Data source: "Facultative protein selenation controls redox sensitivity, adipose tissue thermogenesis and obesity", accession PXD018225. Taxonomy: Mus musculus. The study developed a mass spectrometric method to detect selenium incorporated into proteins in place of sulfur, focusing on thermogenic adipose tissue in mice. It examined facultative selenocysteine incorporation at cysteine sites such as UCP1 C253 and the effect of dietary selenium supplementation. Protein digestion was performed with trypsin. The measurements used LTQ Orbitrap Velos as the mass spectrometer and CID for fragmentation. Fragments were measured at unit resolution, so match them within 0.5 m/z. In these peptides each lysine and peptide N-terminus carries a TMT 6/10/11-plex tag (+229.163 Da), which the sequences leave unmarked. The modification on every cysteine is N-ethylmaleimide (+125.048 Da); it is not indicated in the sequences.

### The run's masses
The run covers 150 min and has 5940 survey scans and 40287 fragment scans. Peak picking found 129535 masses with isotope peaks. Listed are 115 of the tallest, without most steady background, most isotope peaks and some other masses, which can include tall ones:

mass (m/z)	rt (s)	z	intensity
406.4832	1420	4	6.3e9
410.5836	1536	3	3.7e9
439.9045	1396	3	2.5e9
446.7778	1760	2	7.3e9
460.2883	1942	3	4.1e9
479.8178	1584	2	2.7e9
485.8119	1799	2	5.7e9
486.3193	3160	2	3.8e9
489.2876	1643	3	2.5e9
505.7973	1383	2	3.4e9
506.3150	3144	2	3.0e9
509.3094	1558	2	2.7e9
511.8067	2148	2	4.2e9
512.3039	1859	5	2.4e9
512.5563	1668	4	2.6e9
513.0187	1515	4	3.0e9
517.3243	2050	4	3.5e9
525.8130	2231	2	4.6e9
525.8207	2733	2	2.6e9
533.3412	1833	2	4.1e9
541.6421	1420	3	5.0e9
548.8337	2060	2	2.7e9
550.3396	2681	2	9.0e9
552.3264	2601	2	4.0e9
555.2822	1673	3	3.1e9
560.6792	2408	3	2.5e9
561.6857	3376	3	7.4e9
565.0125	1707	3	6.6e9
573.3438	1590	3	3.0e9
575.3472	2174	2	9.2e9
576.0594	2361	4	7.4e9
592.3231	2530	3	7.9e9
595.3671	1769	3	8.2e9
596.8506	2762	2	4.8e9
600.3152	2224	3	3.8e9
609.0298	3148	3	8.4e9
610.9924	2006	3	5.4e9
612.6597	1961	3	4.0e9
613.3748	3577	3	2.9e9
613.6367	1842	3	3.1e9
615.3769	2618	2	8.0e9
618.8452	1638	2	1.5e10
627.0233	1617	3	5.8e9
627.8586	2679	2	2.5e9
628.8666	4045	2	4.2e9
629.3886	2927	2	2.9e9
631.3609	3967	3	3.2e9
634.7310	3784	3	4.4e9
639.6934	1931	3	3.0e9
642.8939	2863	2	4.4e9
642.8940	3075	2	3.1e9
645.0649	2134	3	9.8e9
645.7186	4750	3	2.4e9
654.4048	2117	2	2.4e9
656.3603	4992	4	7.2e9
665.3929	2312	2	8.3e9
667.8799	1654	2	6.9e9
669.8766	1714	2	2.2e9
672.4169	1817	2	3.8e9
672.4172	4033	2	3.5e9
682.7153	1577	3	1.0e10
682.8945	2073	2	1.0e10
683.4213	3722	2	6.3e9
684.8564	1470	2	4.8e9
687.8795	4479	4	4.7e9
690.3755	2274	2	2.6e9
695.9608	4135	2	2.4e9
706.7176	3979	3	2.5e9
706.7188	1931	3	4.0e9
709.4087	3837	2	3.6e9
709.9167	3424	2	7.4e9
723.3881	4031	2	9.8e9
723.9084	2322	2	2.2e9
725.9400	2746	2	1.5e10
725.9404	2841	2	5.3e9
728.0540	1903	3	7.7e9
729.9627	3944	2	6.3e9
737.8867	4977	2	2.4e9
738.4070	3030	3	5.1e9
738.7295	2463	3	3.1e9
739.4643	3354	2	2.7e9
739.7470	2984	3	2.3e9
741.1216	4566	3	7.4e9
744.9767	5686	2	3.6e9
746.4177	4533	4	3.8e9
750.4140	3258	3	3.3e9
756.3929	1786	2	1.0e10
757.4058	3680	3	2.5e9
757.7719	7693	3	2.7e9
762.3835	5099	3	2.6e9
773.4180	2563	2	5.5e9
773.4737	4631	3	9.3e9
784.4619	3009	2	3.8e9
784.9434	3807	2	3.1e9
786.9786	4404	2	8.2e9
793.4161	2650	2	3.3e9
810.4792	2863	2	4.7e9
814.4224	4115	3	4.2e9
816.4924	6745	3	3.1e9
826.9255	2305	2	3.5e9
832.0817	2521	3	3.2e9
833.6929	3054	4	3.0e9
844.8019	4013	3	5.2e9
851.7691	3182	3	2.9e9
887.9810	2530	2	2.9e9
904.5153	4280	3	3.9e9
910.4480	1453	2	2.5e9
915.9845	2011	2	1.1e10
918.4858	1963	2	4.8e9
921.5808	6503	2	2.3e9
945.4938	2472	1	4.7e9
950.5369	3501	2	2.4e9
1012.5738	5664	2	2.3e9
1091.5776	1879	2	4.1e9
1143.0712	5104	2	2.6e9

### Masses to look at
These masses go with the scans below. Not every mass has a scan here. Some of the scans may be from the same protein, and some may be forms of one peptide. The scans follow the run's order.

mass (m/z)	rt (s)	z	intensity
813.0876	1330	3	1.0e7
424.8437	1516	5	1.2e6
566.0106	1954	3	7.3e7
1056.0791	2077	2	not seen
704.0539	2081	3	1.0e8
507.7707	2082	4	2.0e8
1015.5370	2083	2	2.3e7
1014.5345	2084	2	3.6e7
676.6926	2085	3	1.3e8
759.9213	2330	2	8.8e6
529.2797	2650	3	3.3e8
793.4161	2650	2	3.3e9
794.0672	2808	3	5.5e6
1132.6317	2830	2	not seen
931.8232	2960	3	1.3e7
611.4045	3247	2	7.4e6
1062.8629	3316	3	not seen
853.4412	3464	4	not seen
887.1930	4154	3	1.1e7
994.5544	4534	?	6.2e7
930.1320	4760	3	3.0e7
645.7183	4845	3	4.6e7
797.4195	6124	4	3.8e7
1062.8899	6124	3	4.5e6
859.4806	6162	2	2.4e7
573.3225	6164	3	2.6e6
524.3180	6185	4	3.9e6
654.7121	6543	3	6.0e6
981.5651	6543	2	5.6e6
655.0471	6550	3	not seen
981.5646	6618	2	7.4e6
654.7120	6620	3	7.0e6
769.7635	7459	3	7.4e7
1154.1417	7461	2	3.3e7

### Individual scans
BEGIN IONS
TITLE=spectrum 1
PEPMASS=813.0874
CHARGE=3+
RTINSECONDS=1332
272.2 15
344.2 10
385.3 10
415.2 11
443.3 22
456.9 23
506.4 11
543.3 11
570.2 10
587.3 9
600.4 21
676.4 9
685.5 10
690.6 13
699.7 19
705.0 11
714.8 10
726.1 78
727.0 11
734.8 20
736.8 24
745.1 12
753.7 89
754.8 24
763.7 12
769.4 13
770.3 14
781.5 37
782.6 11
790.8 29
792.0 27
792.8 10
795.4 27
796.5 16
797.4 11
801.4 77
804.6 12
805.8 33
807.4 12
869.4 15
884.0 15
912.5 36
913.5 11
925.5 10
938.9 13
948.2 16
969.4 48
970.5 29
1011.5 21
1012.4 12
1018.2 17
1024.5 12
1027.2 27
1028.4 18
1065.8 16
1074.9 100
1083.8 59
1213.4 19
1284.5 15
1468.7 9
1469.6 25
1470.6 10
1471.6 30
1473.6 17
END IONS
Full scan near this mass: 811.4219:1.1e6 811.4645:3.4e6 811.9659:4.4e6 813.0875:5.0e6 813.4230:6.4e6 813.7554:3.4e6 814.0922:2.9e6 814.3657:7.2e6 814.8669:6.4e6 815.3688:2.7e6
Suggested sequence: AAAPGSGNGVGGGGGTAGPGSGAGTLPR (prob. 0.90)
Matched peaks:
726.1 → b(17)-18^2+
1083.8 → b(26)^2+
969.4 → y(11)
912.5 → y(10) or b(9)
970.5 → y(11) M+1
1027.2 → b(25)^2+
456.9 → y(10)^2+ or b(9)^2+
443.3 → b(3)
1011.5 → b(10)
734.8 → b(17)^2+
1018.2 → b(25)-18^2+
948.2 → b(23)^2+
272.2 → y(2)
884.0 → b(21)^2+
938.9 → b(23)-18^2+
1012.4 → b(10) M+1
763.7 → y(19)^2+ or b(18)^2+
807.4 → prec-18^3+
543.3 → y(5)
705.0 → y(18)-18^2+
344.2 → a(2)
685.5 → y(17)^2+
385.3 → y(3)
1468.7 → b(17)
676.4 → y(17)-18^2+

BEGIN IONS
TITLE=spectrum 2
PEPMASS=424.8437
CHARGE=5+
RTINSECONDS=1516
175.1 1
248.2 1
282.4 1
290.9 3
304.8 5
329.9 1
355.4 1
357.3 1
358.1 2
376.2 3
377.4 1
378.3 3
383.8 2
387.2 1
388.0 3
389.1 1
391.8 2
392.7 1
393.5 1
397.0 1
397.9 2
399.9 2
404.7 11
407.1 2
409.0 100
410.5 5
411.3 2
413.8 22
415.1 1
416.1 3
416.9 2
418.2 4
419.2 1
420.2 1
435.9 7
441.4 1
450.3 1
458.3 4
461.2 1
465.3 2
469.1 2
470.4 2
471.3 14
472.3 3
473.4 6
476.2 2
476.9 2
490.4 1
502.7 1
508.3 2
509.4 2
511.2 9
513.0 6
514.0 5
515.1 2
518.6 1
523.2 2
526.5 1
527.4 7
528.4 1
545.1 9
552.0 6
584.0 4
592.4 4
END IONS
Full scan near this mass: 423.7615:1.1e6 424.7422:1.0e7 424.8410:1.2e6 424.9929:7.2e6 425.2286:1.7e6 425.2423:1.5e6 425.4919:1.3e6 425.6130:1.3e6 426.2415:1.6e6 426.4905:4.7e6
Suggested sequence: unidentified

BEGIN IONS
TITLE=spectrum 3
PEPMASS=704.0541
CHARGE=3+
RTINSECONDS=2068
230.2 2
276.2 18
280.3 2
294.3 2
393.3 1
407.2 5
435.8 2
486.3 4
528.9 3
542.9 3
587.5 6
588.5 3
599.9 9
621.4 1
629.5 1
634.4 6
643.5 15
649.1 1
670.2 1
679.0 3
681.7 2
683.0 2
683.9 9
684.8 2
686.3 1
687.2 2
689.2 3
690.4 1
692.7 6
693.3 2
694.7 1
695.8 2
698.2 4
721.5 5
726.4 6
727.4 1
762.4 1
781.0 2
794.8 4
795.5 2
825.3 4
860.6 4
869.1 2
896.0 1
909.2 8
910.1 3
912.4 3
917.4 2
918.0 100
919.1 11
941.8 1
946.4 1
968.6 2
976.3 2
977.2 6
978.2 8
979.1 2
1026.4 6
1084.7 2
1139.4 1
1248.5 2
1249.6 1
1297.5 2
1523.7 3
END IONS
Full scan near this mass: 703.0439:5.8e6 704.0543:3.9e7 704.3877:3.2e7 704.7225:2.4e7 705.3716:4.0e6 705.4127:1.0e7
Suggested sequence: KPEGTINSVGFMDTR (prob. 0.99)
Matched peaks:
918.0 → b(13)^2+
276.2 → y(2)
643.5 → b(8)^2+
599.9 → b(7)^2+
683.9 → b(9)-18^2+
909.2 → b(13)-18^2+
587.5 → b(1)
726.4 → y(6)
1026.4 → y(9)
634.4 → b(8)-18^2+
721.5 → b(10)^2+
407.2 → b(3)^2+
794.8 → b(11)^2+
698.2 → prec-18^3+
860.6 → b(12)^2+
486.3 → b(5)^2+
825.3 → y(7)
912.4 → y(8)
1523.7 → y(14)
542.9 → b(6)^2+
588.5 → b(1) M+1
435.8 → b(4)^2+
727.4 → y(6) M+1

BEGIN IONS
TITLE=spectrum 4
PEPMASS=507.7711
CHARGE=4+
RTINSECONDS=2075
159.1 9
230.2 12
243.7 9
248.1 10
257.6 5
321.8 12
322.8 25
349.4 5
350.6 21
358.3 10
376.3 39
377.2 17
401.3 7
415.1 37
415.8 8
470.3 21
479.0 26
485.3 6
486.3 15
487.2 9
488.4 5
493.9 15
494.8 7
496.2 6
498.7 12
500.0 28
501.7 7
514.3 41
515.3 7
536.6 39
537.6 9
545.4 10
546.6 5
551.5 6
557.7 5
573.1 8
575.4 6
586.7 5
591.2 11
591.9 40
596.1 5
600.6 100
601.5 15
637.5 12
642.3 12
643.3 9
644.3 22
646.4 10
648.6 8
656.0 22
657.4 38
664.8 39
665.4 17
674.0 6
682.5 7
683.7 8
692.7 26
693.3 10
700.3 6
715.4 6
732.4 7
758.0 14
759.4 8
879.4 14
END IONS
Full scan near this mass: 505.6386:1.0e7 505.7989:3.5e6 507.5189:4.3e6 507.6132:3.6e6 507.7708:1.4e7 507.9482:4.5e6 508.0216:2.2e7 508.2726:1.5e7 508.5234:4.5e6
Suggested sequence: FHWEQDQIAHMK (prob. 0.99)
Matched peaks:
600.6 → y(8)^2+
514.3 → b(2)
376.3 → y(1)
664.8 → y(9)^2+
536.6 → y(7)^2+
657.4 → b(8)^2+
415.1 → b(4)^2+ or y(5)^2+
692.7 → b(9)^2+
479.0 → y(6)^2+
322.8 → y(3)^2+
644.3 → y(3)
350.6 → b(3)^2+
486.3 → a(2)
758.0 → y(10)^2+
159.1 → imm(W)
515.3 → b(2) M+1
715.4 → y(4)
700.3 → b(3)
496.2 → b(2)-18

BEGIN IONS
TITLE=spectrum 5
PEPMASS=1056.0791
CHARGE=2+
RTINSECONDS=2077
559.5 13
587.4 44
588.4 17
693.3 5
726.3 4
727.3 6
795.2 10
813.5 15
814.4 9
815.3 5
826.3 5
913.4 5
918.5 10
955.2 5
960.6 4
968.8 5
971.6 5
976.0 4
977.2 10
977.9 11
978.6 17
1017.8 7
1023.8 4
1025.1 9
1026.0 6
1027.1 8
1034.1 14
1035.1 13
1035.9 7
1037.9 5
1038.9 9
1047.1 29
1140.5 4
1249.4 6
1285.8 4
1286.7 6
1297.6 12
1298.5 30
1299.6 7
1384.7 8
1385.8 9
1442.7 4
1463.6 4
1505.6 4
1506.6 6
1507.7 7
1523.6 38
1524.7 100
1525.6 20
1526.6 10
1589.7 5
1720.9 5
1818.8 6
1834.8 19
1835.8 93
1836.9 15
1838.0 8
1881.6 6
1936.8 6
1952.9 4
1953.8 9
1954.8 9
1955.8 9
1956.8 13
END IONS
Relative to scan 3, this peptide measures about 1.00 Da heavier. Shared peaks include that scan's b(1), b(13)^2+ and y(6).
Suggested sequence: KPEGTIN(+0.98)SVGFMDTR (prob. 0.85)
Matched peaks:
1524.7 → y(14)
1835.8 → b(13)
587.4 → b(1)
1298.5 → y(12)
1047.1 → prec-18^2+
1525.6 → y(14) M+1
588.4 → b(1) M+1
1836.9 → b(13) M+1
813.5 → b(3)
559.5 → a(1)
918.5 → b(13)^2+
1385.8 → b(9)
814.4 → b(3) M+1
1299.6 → y(12) M+1
1507.7 → y(14)-17
1506.6 → y(14)-18
1818.8 → b(13)-17
1286.7 → b(8)
971.6 → b(5)
1589.7 → b(11)
693.3 → b(9)^2+
1720.9 → b(12)
1140.5 → y(10)
1442.7 → b(10)
726.3 → y(6)

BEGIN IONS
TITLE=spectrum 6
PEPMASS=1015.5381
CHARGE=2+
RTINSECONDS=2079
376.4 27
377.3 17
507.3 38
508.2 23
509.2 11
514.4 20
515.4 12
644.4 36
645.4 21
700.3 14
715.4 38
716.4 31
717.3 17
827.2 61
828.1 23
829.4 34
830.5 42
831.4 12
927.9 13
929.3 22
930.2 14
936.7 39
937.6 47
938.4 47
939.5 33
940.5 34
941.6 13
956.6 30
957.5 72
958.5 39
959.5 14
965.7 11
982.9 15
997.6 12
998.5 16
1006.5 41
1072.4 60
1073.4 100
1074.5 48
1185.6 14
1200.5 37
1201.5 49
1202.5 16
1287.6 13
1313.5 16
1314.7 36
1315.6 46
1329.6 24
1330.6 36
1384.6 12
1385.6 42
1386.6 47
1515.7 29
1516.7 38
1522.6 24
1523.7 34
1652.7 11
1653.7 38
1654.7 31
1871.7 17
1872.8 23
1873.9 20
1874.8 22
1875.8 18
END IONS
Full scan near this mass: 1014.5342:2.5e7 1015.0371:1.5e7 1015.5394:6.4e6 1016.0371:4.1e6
Suggested sequence: FHWEQ(+0.98)DQIAHMK selected as M+1 (prob. 0.70) or FHWEQDQ(+0.98)IAHMK selected as M+1 (prob. 0.20)
Matched peaks (top candidate):
1073.4 → b(6)
827.2 → y(11)^2+ or b(11)^2+
1201.5 → b(7)
1074.5 → b(6) M+1
1385.6 → b(9)
1653.7 → b(11)
507.3 → y(2)
715.4 → y(4)
1200.5 → y(8)
1314.7 → b(8)
644.4 → y(3)
829.4 → b(4)
940.5 → b(5)-18
1654.7 → b(11) M+1
956.6 → y(6)
1515.7 → y(10)
376.4 → y(1)
1329.6 → y(9)
1522.6 → b(10)
514.4 → b(2)
1202.5 → b(7) M+1
700.3 → b(3)
941.6 → b(5)-18 M+1
1652.7 → y(11)

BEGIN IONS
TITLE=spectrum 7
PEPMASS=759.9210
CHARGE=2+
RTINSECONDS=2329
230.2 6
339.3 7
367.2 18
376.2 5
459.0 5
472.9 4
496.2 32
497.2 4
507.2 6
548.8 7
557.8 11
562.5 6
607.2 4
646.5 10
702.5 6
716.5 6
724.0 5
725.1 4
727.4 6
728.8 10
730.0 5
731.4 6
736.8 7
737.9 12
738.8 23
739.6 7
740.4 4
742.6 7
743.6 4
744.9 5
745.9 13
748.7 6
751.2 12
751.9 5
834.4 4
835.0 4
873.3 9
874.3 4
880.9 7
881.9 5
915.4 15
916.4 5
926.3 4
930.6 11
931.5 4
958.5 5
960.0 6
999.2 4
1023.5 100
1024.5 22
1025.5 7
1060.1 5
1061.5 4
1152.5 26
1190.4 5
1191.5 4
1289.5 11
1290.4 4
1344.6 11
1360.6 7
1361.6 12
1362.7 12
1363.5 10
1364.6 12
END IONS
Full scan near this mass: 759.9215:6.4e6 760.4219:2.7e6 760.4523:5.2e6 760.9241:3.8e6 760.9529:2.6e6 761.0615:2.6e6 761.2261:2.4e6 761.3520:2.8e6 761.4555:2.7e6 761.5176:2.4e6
Suggested sequence: HEPFGFSTVLR (prob. 0.98)
Matched peaks:
1023.5 → y(9)
496.2 → b(2)
1152.5 → y(10)
1024.5 → y(9) M+1
367.2 → b(1)
751.2 → prec-18^2+
1344.6 → b(10)
557.8 → b(8)-18^2+
497.2 → b(2) M+1
740.4 → b(4)

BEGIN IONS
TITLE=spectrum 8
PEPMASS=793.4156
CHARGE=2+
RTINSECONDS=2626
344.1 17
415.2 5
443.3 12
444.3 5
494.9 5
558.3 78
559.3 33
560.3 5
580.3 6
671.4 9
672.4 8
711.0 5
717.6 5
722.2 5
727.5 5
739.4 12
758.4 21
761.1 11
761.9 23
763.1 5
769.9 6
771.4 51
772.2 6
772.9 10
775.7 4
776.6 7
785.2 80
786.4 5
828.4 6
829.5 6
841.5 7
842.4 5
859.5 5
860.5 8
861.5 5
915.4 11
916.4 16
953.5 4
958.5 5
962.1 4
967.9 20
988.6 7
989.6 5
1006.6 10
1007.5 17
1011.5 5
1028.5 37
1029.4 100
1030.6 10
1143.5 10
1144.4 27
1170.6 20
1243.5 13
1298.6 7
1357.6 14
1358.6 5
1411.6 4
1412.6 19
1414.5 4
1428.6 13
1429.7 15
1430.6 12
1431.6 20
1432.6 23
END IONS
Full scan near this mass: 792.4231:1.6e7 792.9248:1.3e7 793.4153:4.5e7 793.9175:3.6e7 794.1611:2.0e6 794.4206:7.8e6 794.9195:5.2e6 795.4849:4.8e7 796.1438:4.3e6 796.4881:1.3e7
Suggested sequence: NVDLSTFYQNR (prob. 0.99)
Matched peaks:
785.2 → prec-17^2+
558.3 → b(3)
1028.5 → y(8)
559.3 → b(3) M+1
758.4 → b(5)
344.1 → b(1)
443.3 → b(2)
915.4 → y(7)
1143.5 → y(9)
1006.6 → b(7)
671.4 → b(4)
988.6 → b(7)-18
841.5 → b(6)-18
828.4 → y(6)
580.3 → y(4)
859.5 → b(6)
727.5 → y(5)
415.2 → a(2)
1011.5 → y(8)-17
1411.6 → b(10)

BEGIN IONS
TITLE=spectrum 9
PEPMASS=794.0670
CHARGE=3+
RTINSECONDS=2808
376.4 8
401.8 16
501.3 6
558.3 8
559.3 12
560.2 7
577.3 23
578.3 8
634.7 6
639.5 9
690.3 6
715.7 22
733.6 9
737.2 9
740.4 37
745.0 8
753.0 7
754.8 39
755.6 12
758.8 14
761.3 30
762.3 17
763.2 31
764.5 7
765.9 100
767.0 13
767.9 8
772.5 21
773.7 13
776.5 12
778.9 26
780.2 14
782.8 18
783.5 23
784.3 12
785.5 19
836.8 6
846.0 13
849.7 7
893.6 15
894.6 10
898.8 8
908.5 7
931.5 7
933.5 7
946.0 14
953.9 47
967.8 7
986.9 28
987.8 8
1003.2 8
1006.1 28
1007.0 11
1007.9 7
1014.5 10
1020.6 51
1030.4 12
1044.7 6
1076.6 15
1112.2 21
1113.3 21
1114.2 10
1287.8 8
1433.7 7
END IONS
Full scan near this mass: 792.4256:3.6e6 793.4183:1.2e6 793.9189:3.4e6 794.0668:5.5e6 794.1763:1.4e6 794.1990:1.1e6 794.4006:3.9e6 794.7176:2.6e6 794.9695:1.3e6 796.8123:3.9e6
Suggested sequence: RDWDNSGPFCGTISNK (prob. 0.99)
Matched peaks:
577.3 → y(3)
401.8 → b(4)^2+
893.6 → b(13)-18^2+
1076.6 → y(7)
946.0 → b(14)^2+
846.0 → b(12)^2+
559.3 → y(3)-18
376.4 → y(1)
578.3 → y(3) M+1
931.5 → y(14)-18^2+
501.3 → b(2)
690.3 → y(4)

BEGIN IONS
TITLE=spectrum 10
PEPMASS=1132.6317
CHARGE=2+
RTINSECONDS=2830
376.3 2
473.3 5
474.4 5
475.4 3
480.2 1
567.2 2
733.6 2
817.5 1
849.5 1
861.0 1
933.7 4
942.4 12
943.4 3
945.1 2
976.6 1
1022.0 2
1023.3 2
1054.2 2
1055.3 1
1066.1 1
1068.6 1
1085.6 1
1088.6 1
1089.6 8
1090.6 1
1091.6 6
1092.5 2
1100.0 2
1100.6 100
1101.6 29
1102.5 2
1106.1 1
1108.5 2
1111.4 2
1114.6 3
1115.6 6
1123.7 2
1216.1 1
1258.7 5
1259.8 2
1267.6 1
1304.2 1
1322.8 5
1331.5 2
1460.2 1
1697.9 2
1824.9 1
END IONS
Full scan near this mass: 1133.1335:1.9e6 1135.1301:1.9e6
Suggested sequence: SYSPYDM(+15.99)LESIKK (prob. 0.90)
Matched peaks:
942.4 → b(6)
1089.6 → b(7)
1322.8 → y(7)
933.7 → y(4)
943.4 → b(6) M+1
1123.7 → prec-18^2+
1331.5 → b(9)
376.3 → y(1)
567.2 → b(3)
480.2 → b(2)
1090.6 → b(7) M+1

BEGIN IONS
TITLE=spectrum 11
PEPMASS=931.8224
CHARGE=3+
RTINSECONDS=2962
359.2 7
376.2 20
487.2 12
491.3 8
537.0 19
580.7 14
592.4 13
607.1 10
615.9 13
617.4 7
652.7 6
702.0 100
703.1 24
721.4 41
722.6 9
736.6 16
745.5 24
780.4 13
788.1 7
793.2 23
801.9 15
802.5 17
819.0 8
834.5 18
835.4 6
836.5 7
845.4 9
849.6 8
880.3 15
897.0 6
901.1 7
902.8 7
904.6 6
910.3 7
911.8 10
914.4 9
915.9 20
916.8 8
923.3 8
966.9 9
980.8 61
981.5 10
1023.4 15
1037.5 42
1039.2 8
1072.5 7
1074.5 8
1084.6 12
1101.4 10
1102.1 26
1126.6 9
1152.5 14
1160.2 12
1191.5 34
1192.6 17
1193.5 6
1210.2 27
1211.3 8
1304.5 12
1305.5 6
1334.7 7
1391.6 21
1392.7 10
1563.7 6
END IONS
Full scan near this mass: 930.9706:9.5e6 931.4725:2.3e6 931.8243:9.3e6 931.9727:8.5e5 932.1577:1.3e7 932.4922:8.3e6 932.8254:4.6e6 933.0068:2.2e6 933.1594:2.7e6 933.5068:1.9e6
Suggested sequence: KEGEAVSAGDSLCEIETDK (prob. 0.99)
Matched peaks:
702.0 → b(10)^2+
980.8 → b(14)^2+
1037.5 → b(15)^2+
721.4 → y(4)
1191.5 → y(7)
745.5 → b(11)^2+ or a(3)
1391.6 → y(9)
915.9 → b(13)^2+
376.2 → y(1)
537.0 → b(6)^2+
834.5 → y(5)
1192.6 → y(7) M+1
736.6 → b(11)-18^2+
801.9 → b(12)^2+
1152.5 → b(17)^2+
615.9 → b(8)^2+
592.4 → y(3)
487.2 → b(5)^2+
1101.4 → b(16)^2+
1392.7 → y(9) M+1
722.6 → y(4) M+1
491.3 → y(2)
1072.5 → b(6)
835.4 → y(5) M+1
652.7 → y(8)^2+
1563.7 → y(11)

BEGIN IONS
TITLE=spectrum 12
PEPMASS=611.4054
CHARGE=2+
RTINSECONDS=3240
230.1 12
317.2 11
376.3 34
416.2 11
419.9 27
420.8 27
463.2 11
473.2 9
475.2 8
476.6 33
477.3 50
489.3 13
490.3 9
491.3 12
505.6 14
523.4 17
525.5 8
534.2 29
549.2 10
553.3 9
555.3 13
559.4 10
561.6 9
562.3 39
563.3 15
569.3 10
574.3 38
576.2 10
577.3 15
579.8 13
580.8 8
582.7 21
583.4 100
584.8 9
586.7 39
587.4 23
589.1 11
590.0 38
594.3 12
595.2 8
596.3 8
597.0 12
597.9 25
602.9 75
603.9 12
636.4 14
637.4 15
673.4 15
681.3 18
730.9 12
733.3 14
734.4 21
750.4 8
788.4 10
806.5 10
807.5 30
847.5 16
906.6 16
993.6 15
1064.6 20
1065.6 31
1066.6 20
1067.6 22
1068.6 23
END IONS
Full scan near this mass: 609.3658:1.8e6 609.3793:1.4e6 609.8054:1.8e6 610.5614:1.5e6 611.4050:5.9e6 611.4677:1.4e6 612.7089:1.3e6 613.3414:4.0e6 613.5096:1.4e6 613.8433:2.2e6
Suggested sequence: SVGLFIK (prob. 0.90)
Matched peaks:
602.9 → prec-18^2+
376.3 → y(1)
733.3 → b(5)
636.4 → y(3)
489.3 → y(2)
317.2 → b(1)
416.2 → b(2)
806.5 → y(5)
473.2 → b(3)

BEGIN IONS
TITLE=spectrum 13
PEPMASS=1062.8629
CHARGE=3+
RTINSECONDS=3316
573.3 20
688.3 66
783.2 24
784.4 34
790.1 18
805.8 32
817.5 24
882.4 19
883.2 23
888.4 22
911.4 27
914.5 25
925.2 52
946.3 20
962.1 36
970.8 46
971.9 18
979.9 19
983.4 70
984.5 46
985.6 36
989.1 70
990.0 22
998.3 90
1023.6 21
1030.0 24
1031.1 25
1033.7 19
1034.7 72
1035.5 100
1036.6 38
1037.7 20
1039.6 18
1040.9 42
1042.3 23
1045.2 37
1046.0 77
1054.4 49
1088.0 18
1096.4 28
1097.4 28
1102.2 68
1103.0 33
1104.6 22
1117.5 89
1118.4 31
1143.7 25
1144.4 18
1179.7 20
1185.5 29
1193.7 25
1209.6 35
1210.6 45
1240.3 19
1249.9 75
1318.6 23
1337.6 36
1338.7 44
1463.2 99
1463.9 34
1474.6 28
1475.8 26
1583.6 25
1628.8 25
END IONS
Suggested sequence: LTEDEEGNPQLQQHQ(+0.98)LITVTMSSDSR (prob. 0.25) or LTEDEEGNPQLQQ(+0.98)HQLITVTMSSDSR (prob. 0.20) or LTEDEEGNPQLQQHQLITVTMSSDSR selected as M+1 (prob. 0.20) or LTEDEEGNPQLQ(+0.98)QHQLITVTMSSDSR (prob. 0.10)
Matched peaks (top candidate):
1035.5 → y(18)^2+
1463.2 → b(24)^2+
1117.5 → b(8)
1046.0 → b(16)^2+
1249.9 → y(22)^2+
983.4 → y(9)
688.3 → b(4)
925.2 → b(14)^2+
984.5 → y(9) M+1
1338.7 → y(12)
1209.6 → y(11)
1118.4 → b(8) M+1
1185.5 → y(21)^2+
1096.4 → y(10)
1475.8 → y(13)
1193.7 → b(19)-18^2+
817.5 → b(5)
783.2 → y(7)
1318.6 → b(21)^2+
573.3 → b(3)
882.4 → y(8)

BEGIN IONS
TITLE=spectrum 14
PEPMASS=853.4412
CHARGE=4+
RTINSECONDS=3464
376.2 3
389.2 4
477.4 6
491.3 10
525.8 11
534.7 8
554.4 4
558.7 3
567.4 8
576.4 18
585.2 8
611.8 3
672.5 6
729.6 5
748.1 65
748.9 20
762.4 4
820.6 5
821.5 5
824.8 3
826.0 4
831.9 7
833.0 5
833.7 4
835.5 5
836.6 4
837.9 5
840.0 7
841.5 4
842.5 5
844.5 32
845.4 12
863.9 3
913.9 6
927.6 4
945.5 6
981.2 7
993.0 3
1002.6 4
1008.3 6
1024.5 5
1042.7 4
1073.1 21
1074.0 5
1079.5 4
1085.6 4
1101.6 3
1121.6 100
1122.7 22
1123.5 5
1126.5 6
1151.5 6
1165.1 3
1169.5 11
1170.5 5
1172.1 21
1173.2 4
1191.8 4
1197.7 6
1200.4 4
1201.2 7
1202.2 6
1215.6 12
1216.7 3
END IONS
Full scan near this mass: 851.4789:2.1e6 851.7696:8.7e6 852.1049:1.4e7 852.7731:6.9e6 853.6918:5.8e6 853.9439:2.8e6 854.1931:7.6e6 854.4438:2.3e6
Suggested sequence: LSLEGDHSTPPSAYGSVKPYTNFDAE(+14.02)R (prob. 0.80)
Matched peaks:
1121.6 → y(18)^2+
748.1 → y(18)^3+
844.5 → b(6)
1172.1 → y(19)^2+
1073.1 → y(17)^2+
576.4 → y(13)^3+ or b(9)-18^2+
1215.6 → y(20)^2+
845.4 → b(6) M+1
525.8 → b(8)-18^2+
1169.5 → b(9)
491.3 → b(7)^2+
1151.5 → b(9)-18
1126.5 → y(9)
945.5 → y(14)^2+
672.5 → b(4)
1024.5 → y(16)^2+
1170.5 → b(9) M+1
389.2 → y(3)
863.9 → y(13)^2+

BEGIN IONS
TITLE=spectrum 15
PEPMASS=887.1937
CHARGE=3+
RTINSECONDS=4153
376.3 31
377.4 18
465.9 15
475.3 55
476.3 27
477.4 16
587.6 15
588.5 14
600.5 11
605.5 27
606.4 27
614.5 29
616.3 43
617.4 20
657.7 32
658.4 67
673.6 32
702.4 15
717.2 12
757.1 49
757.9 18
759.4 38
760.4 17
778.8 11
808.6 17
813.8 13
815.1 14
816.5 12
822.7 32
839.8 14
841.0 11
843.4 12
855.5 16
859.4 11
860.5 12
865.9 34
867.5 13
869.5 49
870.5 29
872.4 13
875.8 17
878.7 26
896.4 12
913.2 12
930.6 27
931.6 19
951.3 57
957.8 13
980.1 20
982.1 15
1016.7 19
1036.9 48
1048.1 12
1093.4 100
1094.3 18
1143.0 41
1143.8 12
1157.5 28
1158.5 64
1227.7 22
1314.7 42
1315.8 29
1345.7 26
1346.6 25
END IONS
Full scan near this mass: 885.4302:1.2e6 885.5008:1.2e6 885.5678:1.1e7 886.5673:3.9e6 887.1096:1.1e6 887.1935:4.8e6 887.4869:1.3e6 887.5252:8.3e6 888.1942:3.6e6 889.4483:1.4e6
Suggested sequence: KVLMPSLSPTMEQGNIVK (prob. 0.99)
Matched peaks:
1093.4 → b(16)^2+
658.4 → b(8)^2+ or a(2)
951.3 → b(13)^2+
475.3 → y(2)
869.5 → y(6)-18
757.1 → b(10)^2+
1036.9 → b(15)^2+ or y(17)^2+
1314.7 → b(8)
1143.0 → b(17)^2+
759.4 → y(5)
865.9 → y(14)^2+
673.6 → y(10)^2+
822.7 → b(11)^2+
376.3 → y(1)
614.5 → b(7)^2+
1315.8 → b(8) M+1
930.6 → b(4)
1345.7 → y(10)
1346.6 → y(10) M+1
1227.7 → b(7)
931.6 → b(4) M+1
1016.7 → y(7)
760.4 → y(5) M+1
702.4 → y(4)
465.9 → b(4)^2+
588.5 → y(3)
717.2 → y(11)^2+

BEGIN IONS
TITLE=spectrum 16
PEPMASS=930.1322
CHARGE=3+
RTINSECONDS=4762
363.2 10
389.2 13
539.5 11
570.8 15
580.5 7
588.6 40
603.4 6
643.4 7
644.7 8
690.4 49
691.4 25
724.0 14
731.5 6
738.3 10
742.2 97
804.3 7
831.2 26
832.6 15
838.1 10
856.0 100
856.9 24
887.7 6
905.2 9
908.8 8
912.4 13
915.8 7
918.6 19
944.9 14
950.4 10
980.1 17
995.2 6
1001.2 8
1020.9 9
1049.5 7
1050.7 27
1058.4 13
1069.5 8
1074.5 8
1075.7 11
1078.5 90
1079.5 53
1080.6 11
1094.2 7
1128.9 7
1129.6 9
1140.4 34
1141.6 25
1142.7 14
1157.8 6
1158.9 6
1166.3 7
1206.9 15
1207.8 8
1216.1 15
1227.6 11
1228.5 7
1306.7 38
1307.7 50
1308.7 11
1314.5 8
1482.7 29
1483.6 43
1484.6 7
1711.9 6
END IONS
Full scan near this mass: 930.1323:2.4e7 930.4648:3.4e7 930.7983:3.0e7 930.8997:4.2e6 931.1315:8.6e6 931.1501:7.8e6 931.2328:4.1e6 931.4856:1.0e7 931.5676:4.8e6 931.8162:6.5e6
Suggested sequence: VM(+15.99)TIPYQPMPASSPVICAGGQDR (prob. 0.99)
Matched peaks:
856.0 → y(16)^2+
742.2 → y(14)^2+
1078.5 → b(7)
1079.5 → b(7) M+1
1307.7 → b(22)^2+
690.4 → b(4)
588.6 → b(8)^2+
1306.7 → b(9)
1140.4 → y(10)
1482.7 → y(14)
831.2 → y(7)
1141.6 → y(10) M+1
691.4 → b(4) M+1
570.8 → y(10)^2+
1227.6 → y(11)
950.4 → b(6)
738.3 → b(11)^2+
1314.5 → y(12)
1228.5 → y(11) M+1
1128.9 → b(18)^2+
603.4 → y(6)

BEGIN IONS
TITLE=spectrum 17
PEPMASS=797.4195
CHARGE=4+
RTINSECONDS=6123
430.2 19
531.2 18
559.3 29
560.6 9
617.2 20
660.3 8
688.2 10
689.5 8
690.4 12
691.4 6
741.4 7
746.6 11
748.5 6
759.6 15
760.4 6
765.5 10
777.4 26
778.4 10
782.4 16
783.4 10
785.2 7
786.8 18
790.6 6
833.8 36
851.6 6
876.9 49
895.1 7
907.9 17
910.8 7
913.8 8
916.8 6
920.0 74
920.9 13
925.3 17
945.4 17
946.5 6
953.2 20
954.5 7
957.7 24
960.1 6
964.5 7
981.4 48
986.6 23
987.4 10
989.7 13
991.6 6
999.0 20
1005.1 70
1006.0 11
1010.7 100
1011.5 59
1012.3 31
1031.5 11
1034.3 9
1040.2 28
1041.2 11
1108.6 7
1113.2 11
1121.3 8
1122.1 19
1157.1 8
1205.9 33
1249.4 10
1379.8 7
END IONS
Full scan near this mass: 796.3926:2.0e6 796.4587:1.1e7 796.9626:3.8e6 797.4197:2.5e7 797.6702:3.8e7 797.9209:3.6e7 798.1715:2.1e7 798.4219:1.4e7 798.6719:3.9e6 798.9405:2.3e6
Suggested sequence: TVEMSPAYTEEELKRFEEELAAR (prob. 0.99)
Matched peaks:
920.0 → y(21)^3+ or b(19)^3+
1005.1 → b(22)^3+
876.9 → y(20)^3+ or b(18)^3+
981.4 → b(21)^3+
1205.9 → y(18)^2+
559.3 → y(5) or b(3)
1040.2 → y(15)^2+
777.4 → b(5)
957.7 → b(20)^3+
617.2 → y(13)^3+
430.2 → y(4) or b(2)
531.2 → y(11)^3+ or a(3)
925.3 → y(13)^2+
945.4 → b(7)
989.7 → y(14)^2+
690.4 → b(4)
778.4 → b(5) M+1
1249.4 → y(19)^2+
688.2 → y(6)
1034.3 → b(14)^2+
1157.1 → y(17)^2+
660.3 → y(14)^3+
1108.6 → b(8)
964.5 → y(8)
691.4 → b(4) M+1
851.6 → y(12)-18^2+

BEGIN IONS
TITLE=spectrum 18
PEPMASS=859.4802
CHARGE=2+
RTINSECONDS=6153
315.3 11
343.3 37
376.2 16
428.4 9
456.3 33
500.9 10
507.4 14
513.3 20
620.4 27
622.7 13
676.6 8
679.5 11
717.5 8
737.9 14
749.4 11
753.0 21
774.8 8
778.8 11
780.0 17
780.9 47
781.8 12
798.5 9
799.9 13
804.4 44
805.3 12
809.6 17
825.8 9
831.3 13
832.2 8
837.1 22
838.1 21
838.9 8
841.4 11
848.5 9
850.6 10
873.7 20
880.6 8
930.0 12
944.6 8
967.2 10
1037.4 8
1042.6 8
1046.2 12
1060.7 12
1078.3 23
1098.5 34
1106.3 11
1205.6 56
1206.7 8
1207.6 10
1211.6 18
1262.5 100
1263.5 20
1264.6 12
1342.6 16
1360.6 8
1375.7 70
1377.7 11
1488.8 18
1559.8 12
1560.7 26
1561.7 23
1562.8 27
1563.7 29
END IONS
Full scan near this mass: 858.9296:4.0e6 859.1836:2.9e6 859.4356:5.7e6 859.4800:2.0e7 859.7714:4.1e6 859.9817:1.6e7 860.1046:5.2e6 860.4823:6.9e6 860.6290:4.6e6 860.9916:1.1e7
Suggested sequence: LLGPCMEIMK (prob. 0.99)
Matched peaks:
1262.5 → y(8)
1375.7 → y(9)
1205.6 → y(7)
343.3 → b(1)
1098.5 → b(7)
456.3 → b(2)
620.4 → y(3)
513.3 → b(3)
1263.5 → y(8) M+1
1211.6 → b(8)
1342.6 → b(9)
376.2 → y(1)
507.4 → y(2)
315.3 → a(1)
749.4 → y(4)
850.6 → prec-18^2+
428.4 → a(2)
1206.7 → y(7) M+1

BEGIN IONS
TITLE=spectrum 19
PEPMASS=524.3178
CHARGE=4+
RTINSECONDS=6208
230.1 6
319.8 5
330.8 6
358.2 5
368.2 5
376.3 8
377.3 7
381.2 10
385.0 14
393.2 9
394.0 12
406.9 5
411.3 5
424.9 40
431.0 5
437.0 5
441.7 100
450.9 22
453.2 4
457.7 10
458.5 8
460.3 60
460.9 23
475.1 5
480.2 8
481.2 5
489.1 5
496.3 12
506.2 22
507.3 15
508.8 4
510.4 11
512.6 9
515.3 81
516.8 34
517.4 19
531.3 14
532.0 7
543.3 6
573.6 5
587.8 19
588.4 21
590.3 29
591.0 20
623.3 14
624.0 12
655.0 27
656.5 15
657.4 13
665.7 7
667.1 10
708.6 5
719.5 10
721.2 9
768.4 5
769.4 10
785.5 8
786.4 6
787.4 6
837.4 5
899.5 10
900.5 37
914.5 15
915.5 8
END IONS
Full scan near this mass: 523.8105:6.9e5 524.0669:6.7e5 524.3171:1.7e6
Suggested sequence: LVTLEEFLASTQRK selected as M+1 (prob. 0.99)
Matched peaks:
515.3 → a(3)
460.3 → y(6)^2+
424.9 → y(5)^2+
516.8 → y(7)^2+
590.3 → y(8)^2+
655.0 → y(9)^2+
587.8 → b(8)^2+
656.5 → b(4)
914.5 → b(6)
531.3 → b(7)^2+
623.3 → b(9)^2+
719.5 → y(10)^2+
381.2 → y(4)^2+
667.1 → b(10)^2+
785.5 → b(5)
480.2 → y(10)^3+
376.3 → y(1)
915.5 → b(6) M+1
330.8 → y(3)^2+
543.3 → b(3)
358.2 → y(1)-18

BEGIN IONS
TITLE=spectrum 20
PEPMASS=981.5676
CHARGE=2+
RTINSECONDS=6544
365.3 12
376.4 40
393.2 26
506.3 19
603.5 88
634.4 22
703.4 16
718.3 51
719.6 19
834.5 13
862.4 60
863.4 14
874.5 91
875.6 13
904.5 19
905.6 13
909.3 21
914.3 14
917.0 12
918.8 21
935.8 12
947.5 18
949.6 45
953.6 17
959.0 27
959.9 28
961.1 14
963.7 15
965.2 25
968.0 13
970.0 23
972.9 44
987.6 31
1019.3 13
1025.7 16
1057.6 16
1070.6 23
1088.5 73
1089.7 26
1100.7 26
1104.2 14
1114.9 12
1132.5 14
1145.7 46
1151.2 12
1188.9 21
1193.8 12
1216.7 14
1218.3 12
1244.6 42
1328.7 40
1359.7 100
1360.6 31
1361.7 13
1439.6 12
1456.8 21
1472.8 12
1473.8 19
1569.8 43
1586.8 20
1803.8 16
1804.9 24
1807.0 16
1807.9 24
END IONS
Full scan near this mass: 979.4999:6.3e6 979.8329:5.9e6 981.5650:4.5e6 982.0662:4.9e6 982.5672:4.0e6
Suggested sequence: YLQCILGVDNIK (prob. 0.99)
Matched peaks:
1359.7 → b(9)
874.5 → y(6)
603.5 → y(3)
1088.5 → b(6)
862.4 → b(4)
718.3 → y(4)
1145.7 → b(7)
972.9 → prec-18^2+
1569.8 → y(11)
1244.6 → b(8)
376.4 → y(1)
1328.7 → y(9)
1360.6 → b(9) M+1
987.6 → y(7)
1100.7 → y(8)
393.2 → b(1)
1070.6 → b(6)-18
634.4 → b(3)
1456.8 → y(10)
1586.8 → b(11)
1473.8 → b(10)
506.3 → b(2)
947.5 → a(5)
863.4 → b(4) M+1
1216.7 → a(8)
875.6 → y(6) M+1
834.5 → a(4)
365.3 → a(1)

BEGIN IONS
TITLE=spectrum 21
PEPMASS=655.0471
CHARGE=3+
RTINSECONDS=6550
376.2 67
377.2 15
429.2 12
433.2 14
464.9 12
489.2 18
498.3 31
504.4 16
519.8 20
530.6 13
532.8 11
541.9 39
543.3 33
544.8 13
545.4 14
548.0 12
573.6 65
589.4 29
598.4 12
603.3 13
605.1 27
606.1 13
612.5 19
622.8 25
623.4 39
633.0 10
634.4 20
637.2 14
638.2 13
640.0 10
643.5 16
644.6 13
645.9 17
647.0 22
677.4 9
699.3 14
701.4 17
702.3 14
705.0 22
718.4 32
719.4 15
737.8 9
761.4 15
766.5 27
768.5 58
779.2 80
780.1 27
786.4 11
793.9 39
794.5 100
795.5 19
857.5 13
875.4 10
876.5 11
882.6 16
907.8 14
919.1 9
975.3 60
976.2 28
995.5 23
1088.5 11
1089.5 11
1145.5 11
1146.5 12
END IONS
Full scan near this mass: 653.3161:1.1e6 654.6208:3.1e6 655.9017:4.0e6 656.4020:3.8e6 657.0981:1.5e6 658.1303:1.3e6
Suggested sequence: YLQCILGVDNIK selected as M+1 (prob. 0.99)
Matched peaks:
376.2 → y(1)
573.6 → b(7)^2+
975.3 → b(5)
793.9 → b(11)^2+
718.4 → y(4)
976.2 → b(5) M+1
622.8 → b(8)^2+
634.4 → b(3)
489.2 → y(2)
701.4 → y(4)-17
719.4 → y(4) M+1
377.2 → y(1) M+1
603.3 → y(3)
544.8 → b(6)^2+
1145.5 → b(7)
1088.5 → b(6)

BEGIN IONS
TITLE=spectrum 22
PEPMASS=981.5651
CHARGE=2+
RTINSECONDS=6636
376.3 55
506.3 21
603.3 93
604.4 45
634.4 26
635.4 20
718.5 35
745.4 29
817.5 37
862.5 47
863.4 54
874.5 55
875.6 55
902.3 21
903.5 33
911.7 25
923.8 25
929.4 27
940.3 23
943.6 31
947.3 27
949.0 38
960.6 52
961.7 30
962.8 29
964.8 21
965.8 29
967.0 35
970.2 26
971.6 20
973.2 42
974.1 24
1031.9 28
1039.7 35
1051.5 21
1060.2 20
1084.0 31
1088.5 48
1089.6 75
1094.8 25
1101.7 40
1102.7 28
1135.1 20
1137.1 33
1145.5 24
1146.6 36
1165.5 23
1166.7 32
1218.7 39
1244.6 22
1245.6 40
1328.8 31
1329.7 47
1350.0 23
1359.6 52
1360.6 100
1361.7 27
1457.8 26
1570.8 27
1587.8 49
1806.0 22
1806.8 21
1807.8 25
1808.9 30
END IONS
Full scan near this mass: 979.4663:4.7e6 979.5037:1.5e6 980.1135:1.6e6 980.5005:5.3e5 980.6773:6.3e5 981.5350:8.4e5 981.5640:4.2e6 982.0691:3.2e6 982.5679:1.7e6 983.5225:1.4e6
Same precursor as scan 20, but 2 min later. Recurring here: that scan's b(7), b(8), b(9), y(1), y(3), y(4), y(6) and y(9).
Suggested sequence: YLQCILGVDNIK (prob. 0.99)
Matched peaks:
603.3 → y(3)
874.5 → y(6)
376.3 → y(1)
1359.6 → b(9)
1088.5 → b(6)
862.5 → b(4)
604.4 → y(3) M+1
817.5 → y(5)
718.5 → y(4)
1328.8 → y(9)
634.4 → b(3)
1145.5 → b(7)
1244.6 → b(8)
506.3 → b(2)

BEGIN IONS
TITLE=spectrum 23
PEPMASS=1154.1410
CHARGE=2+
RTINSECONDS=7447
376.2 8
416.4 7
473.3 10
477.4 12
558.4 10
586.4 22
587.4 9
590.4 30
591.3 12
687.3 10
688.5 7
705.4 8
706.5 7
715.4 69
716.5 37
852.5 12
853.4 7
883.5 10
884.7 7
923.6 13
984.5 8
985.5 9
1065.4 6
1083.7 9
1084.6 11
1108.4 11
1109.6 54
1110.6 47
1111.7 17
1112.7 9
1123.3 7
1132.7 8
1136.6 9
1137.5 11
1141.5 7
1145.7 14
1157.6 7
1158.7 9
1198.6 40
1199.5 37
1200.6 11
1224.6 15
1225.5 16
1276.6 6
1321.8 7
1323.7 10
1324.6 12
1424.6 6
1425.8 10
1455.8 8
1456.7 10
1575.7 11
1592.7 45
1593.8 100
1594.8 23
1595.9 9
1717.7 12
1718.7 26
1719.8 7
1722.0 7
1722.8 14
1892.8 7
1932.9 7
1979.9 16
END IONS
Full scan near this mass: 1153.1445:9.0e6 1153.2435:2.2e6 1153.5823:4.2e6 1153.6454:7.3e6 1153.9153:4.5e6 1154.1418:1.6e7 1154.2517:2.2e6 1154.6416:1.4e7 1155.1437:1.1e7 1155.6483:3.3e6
Suggested sequence: VSGLEPATVDWAFDLTK (prob. 0.99)
Matched peaks:
715.4 → b(5)
1109.6 → y(7)
1110.6 → y(7) M+1
1592.7 → y(12)
1198.6 → b(10)
1199.5 → b(10) M+1
716.5 → b(5) M+1
590.4 → y(3)
586.4 → b(4)
1224.6 → y(8)
923.6 → y(6)
591.3 → y(3) M+1
477.4 → y(2)
852.5 → y(5)
1717.7 → b(14)
1575.7 → y(12)-17
473.3 → b(3)
558.4 → a(4)
883.5 → b(7)
1323.7 → y(9)
687.3 → a(5) or y(4)-18
587.4 → b(4) M+1
1083.7 → b(9)
705.4 → y(4)
984.5 → b(8)
376.2 → y(1)
1455.8 → b(12)
853.4 → y(5) M+1
884.7 → b(7) M+1
416.4 → b(2)
1722.0 → y(13)
1065.4 → b(9)-18

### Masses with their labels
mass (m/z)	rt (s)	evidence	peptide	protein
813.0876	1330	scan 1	AAAPGSGNGVGGGGGTAGPGSGAGTLPR	Tomm70
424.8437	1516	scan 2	unknown	-
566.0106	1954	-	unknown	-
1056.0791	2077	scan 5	KPEGTIN(+0.98)SVGFMDTR	Sipa1l1
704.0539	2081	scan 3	KPEGTINSVGFMDTR	Sipa1l1
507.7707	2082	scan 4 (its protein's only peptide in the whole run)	FHWEQDQIAHMK	Abcf2 (rests on one peptide)
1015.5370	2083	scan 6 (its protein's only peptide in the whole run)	FHWEQ(+0.98)DQIAHMK selected as M+1 (uncertain)	Abcf2 (rests on one peptide)
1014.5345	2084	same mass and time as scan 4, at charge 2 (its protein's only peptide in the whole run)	FHWEQDQIAHMK	Abcf2 (rests on one peptide)
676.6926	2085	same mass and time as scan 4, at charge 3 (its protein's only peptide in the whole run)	FHWEQDQIAHMK	Abcf2 (rests on one peptide)
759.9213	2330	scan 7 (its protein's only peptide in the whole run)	HEPFGFSTVLR	Sorl1 (rests on one peptide)
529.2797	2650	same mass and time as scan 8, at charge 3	NVDLSTFYQNR	Tomm70
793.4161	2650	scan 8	NVDLSTFYQNR	Tomm70
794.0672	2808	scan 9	RDWDNSGPFCGTISNK	Pals2
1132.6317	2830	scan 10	SYSPYDM(+15.99)LESIKK	Anxa2
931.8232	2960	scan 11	KEGEAVSAGDSLCEIETDK	Pdhx
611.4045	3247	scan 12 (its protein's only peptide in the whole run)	SVGLFIK	C1galt1c1 (rests on one peptide)
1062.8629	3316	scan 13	LTEDEEGNPQLQQHQ(+0.98)LITVTMSSDSR (only a guess)	Pdhx, if the peptide is right
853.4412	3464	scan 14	LSLEGDHSTPPSAYGSVKPYTNFDAE(+14.02)R (uncertain)	Anxa2, if the peptide is right
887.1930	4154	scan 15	KVLMPSLSPTMEQGNIVK	Pdhx
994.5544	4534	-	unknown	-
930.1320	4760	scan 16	VM(+15.99)TIPYQPMPASSPVICAGGQDR	Pcbp1
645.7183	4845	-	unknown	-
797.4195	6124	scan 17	TVEMSPAYTEEELKRFEEELAAR	Nucb1
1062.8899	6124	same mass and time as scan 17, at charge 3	TVEMSPAYTEEELKRFEEELAAR	Nucb1
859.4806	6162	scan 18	LLGPCMEIMK	Prkar2b
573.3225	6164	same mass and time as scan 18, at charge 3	LLGPCMEIMK	Prkar2b
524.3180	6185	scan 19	LVTLEEFLASTQRK selected as M+1	Nucb1
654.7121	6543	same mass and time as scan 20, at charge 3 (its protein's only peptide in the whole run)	YLQCILGVDNIK	Nars2 (rests on one peptide)
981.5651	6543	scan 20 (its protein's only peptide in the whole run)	YLQCILGVDNIK	Nars2 (rests on one peptide)
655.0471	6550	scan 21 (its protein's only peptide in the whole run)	YLQCILGVDNIK selected as M+1	Nars2 (rests on one peptide)
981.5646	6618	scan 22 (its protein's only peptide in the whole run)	YLQCILGVDNIK	Nars2 (rests on one peptide)
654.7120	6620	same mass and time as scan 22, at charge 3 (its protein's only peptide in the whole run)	YLQCILGVDNIK	Nars2 (rests on one peptide)
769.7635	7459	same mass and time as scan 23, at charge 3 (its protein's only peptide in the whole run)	VSGLEPATVDWAFDLTK	Naa40 (rests on one peptide)
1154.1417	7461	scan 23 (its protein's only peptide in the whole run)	VSGLEPATVDWAFDLTK	Naa40 (rests on one peptide)

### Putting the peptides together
- Scans 1 and 8: 2 peptides of Mitochondrial import receptor subunit TOM70 (Tomm70, Q9CZW5). These scans cover residues 14-41 and 152-162 of its 611 residues.
- Scans 11 and 15: 2 peptides of Pyruvate dehydrogenase protein X component, mitochondrial (Pdhx, Q8BKZ9). These scans cover residues 58-75 and 79-97 of its 501 residues. Scan 13 may belong here too.
- Scans 17 and 19: 2 peptides of Nucleobindin-1 (Nucb1, Q02819). These scans cover residues 310-323 and 334-356 of its 459 residues.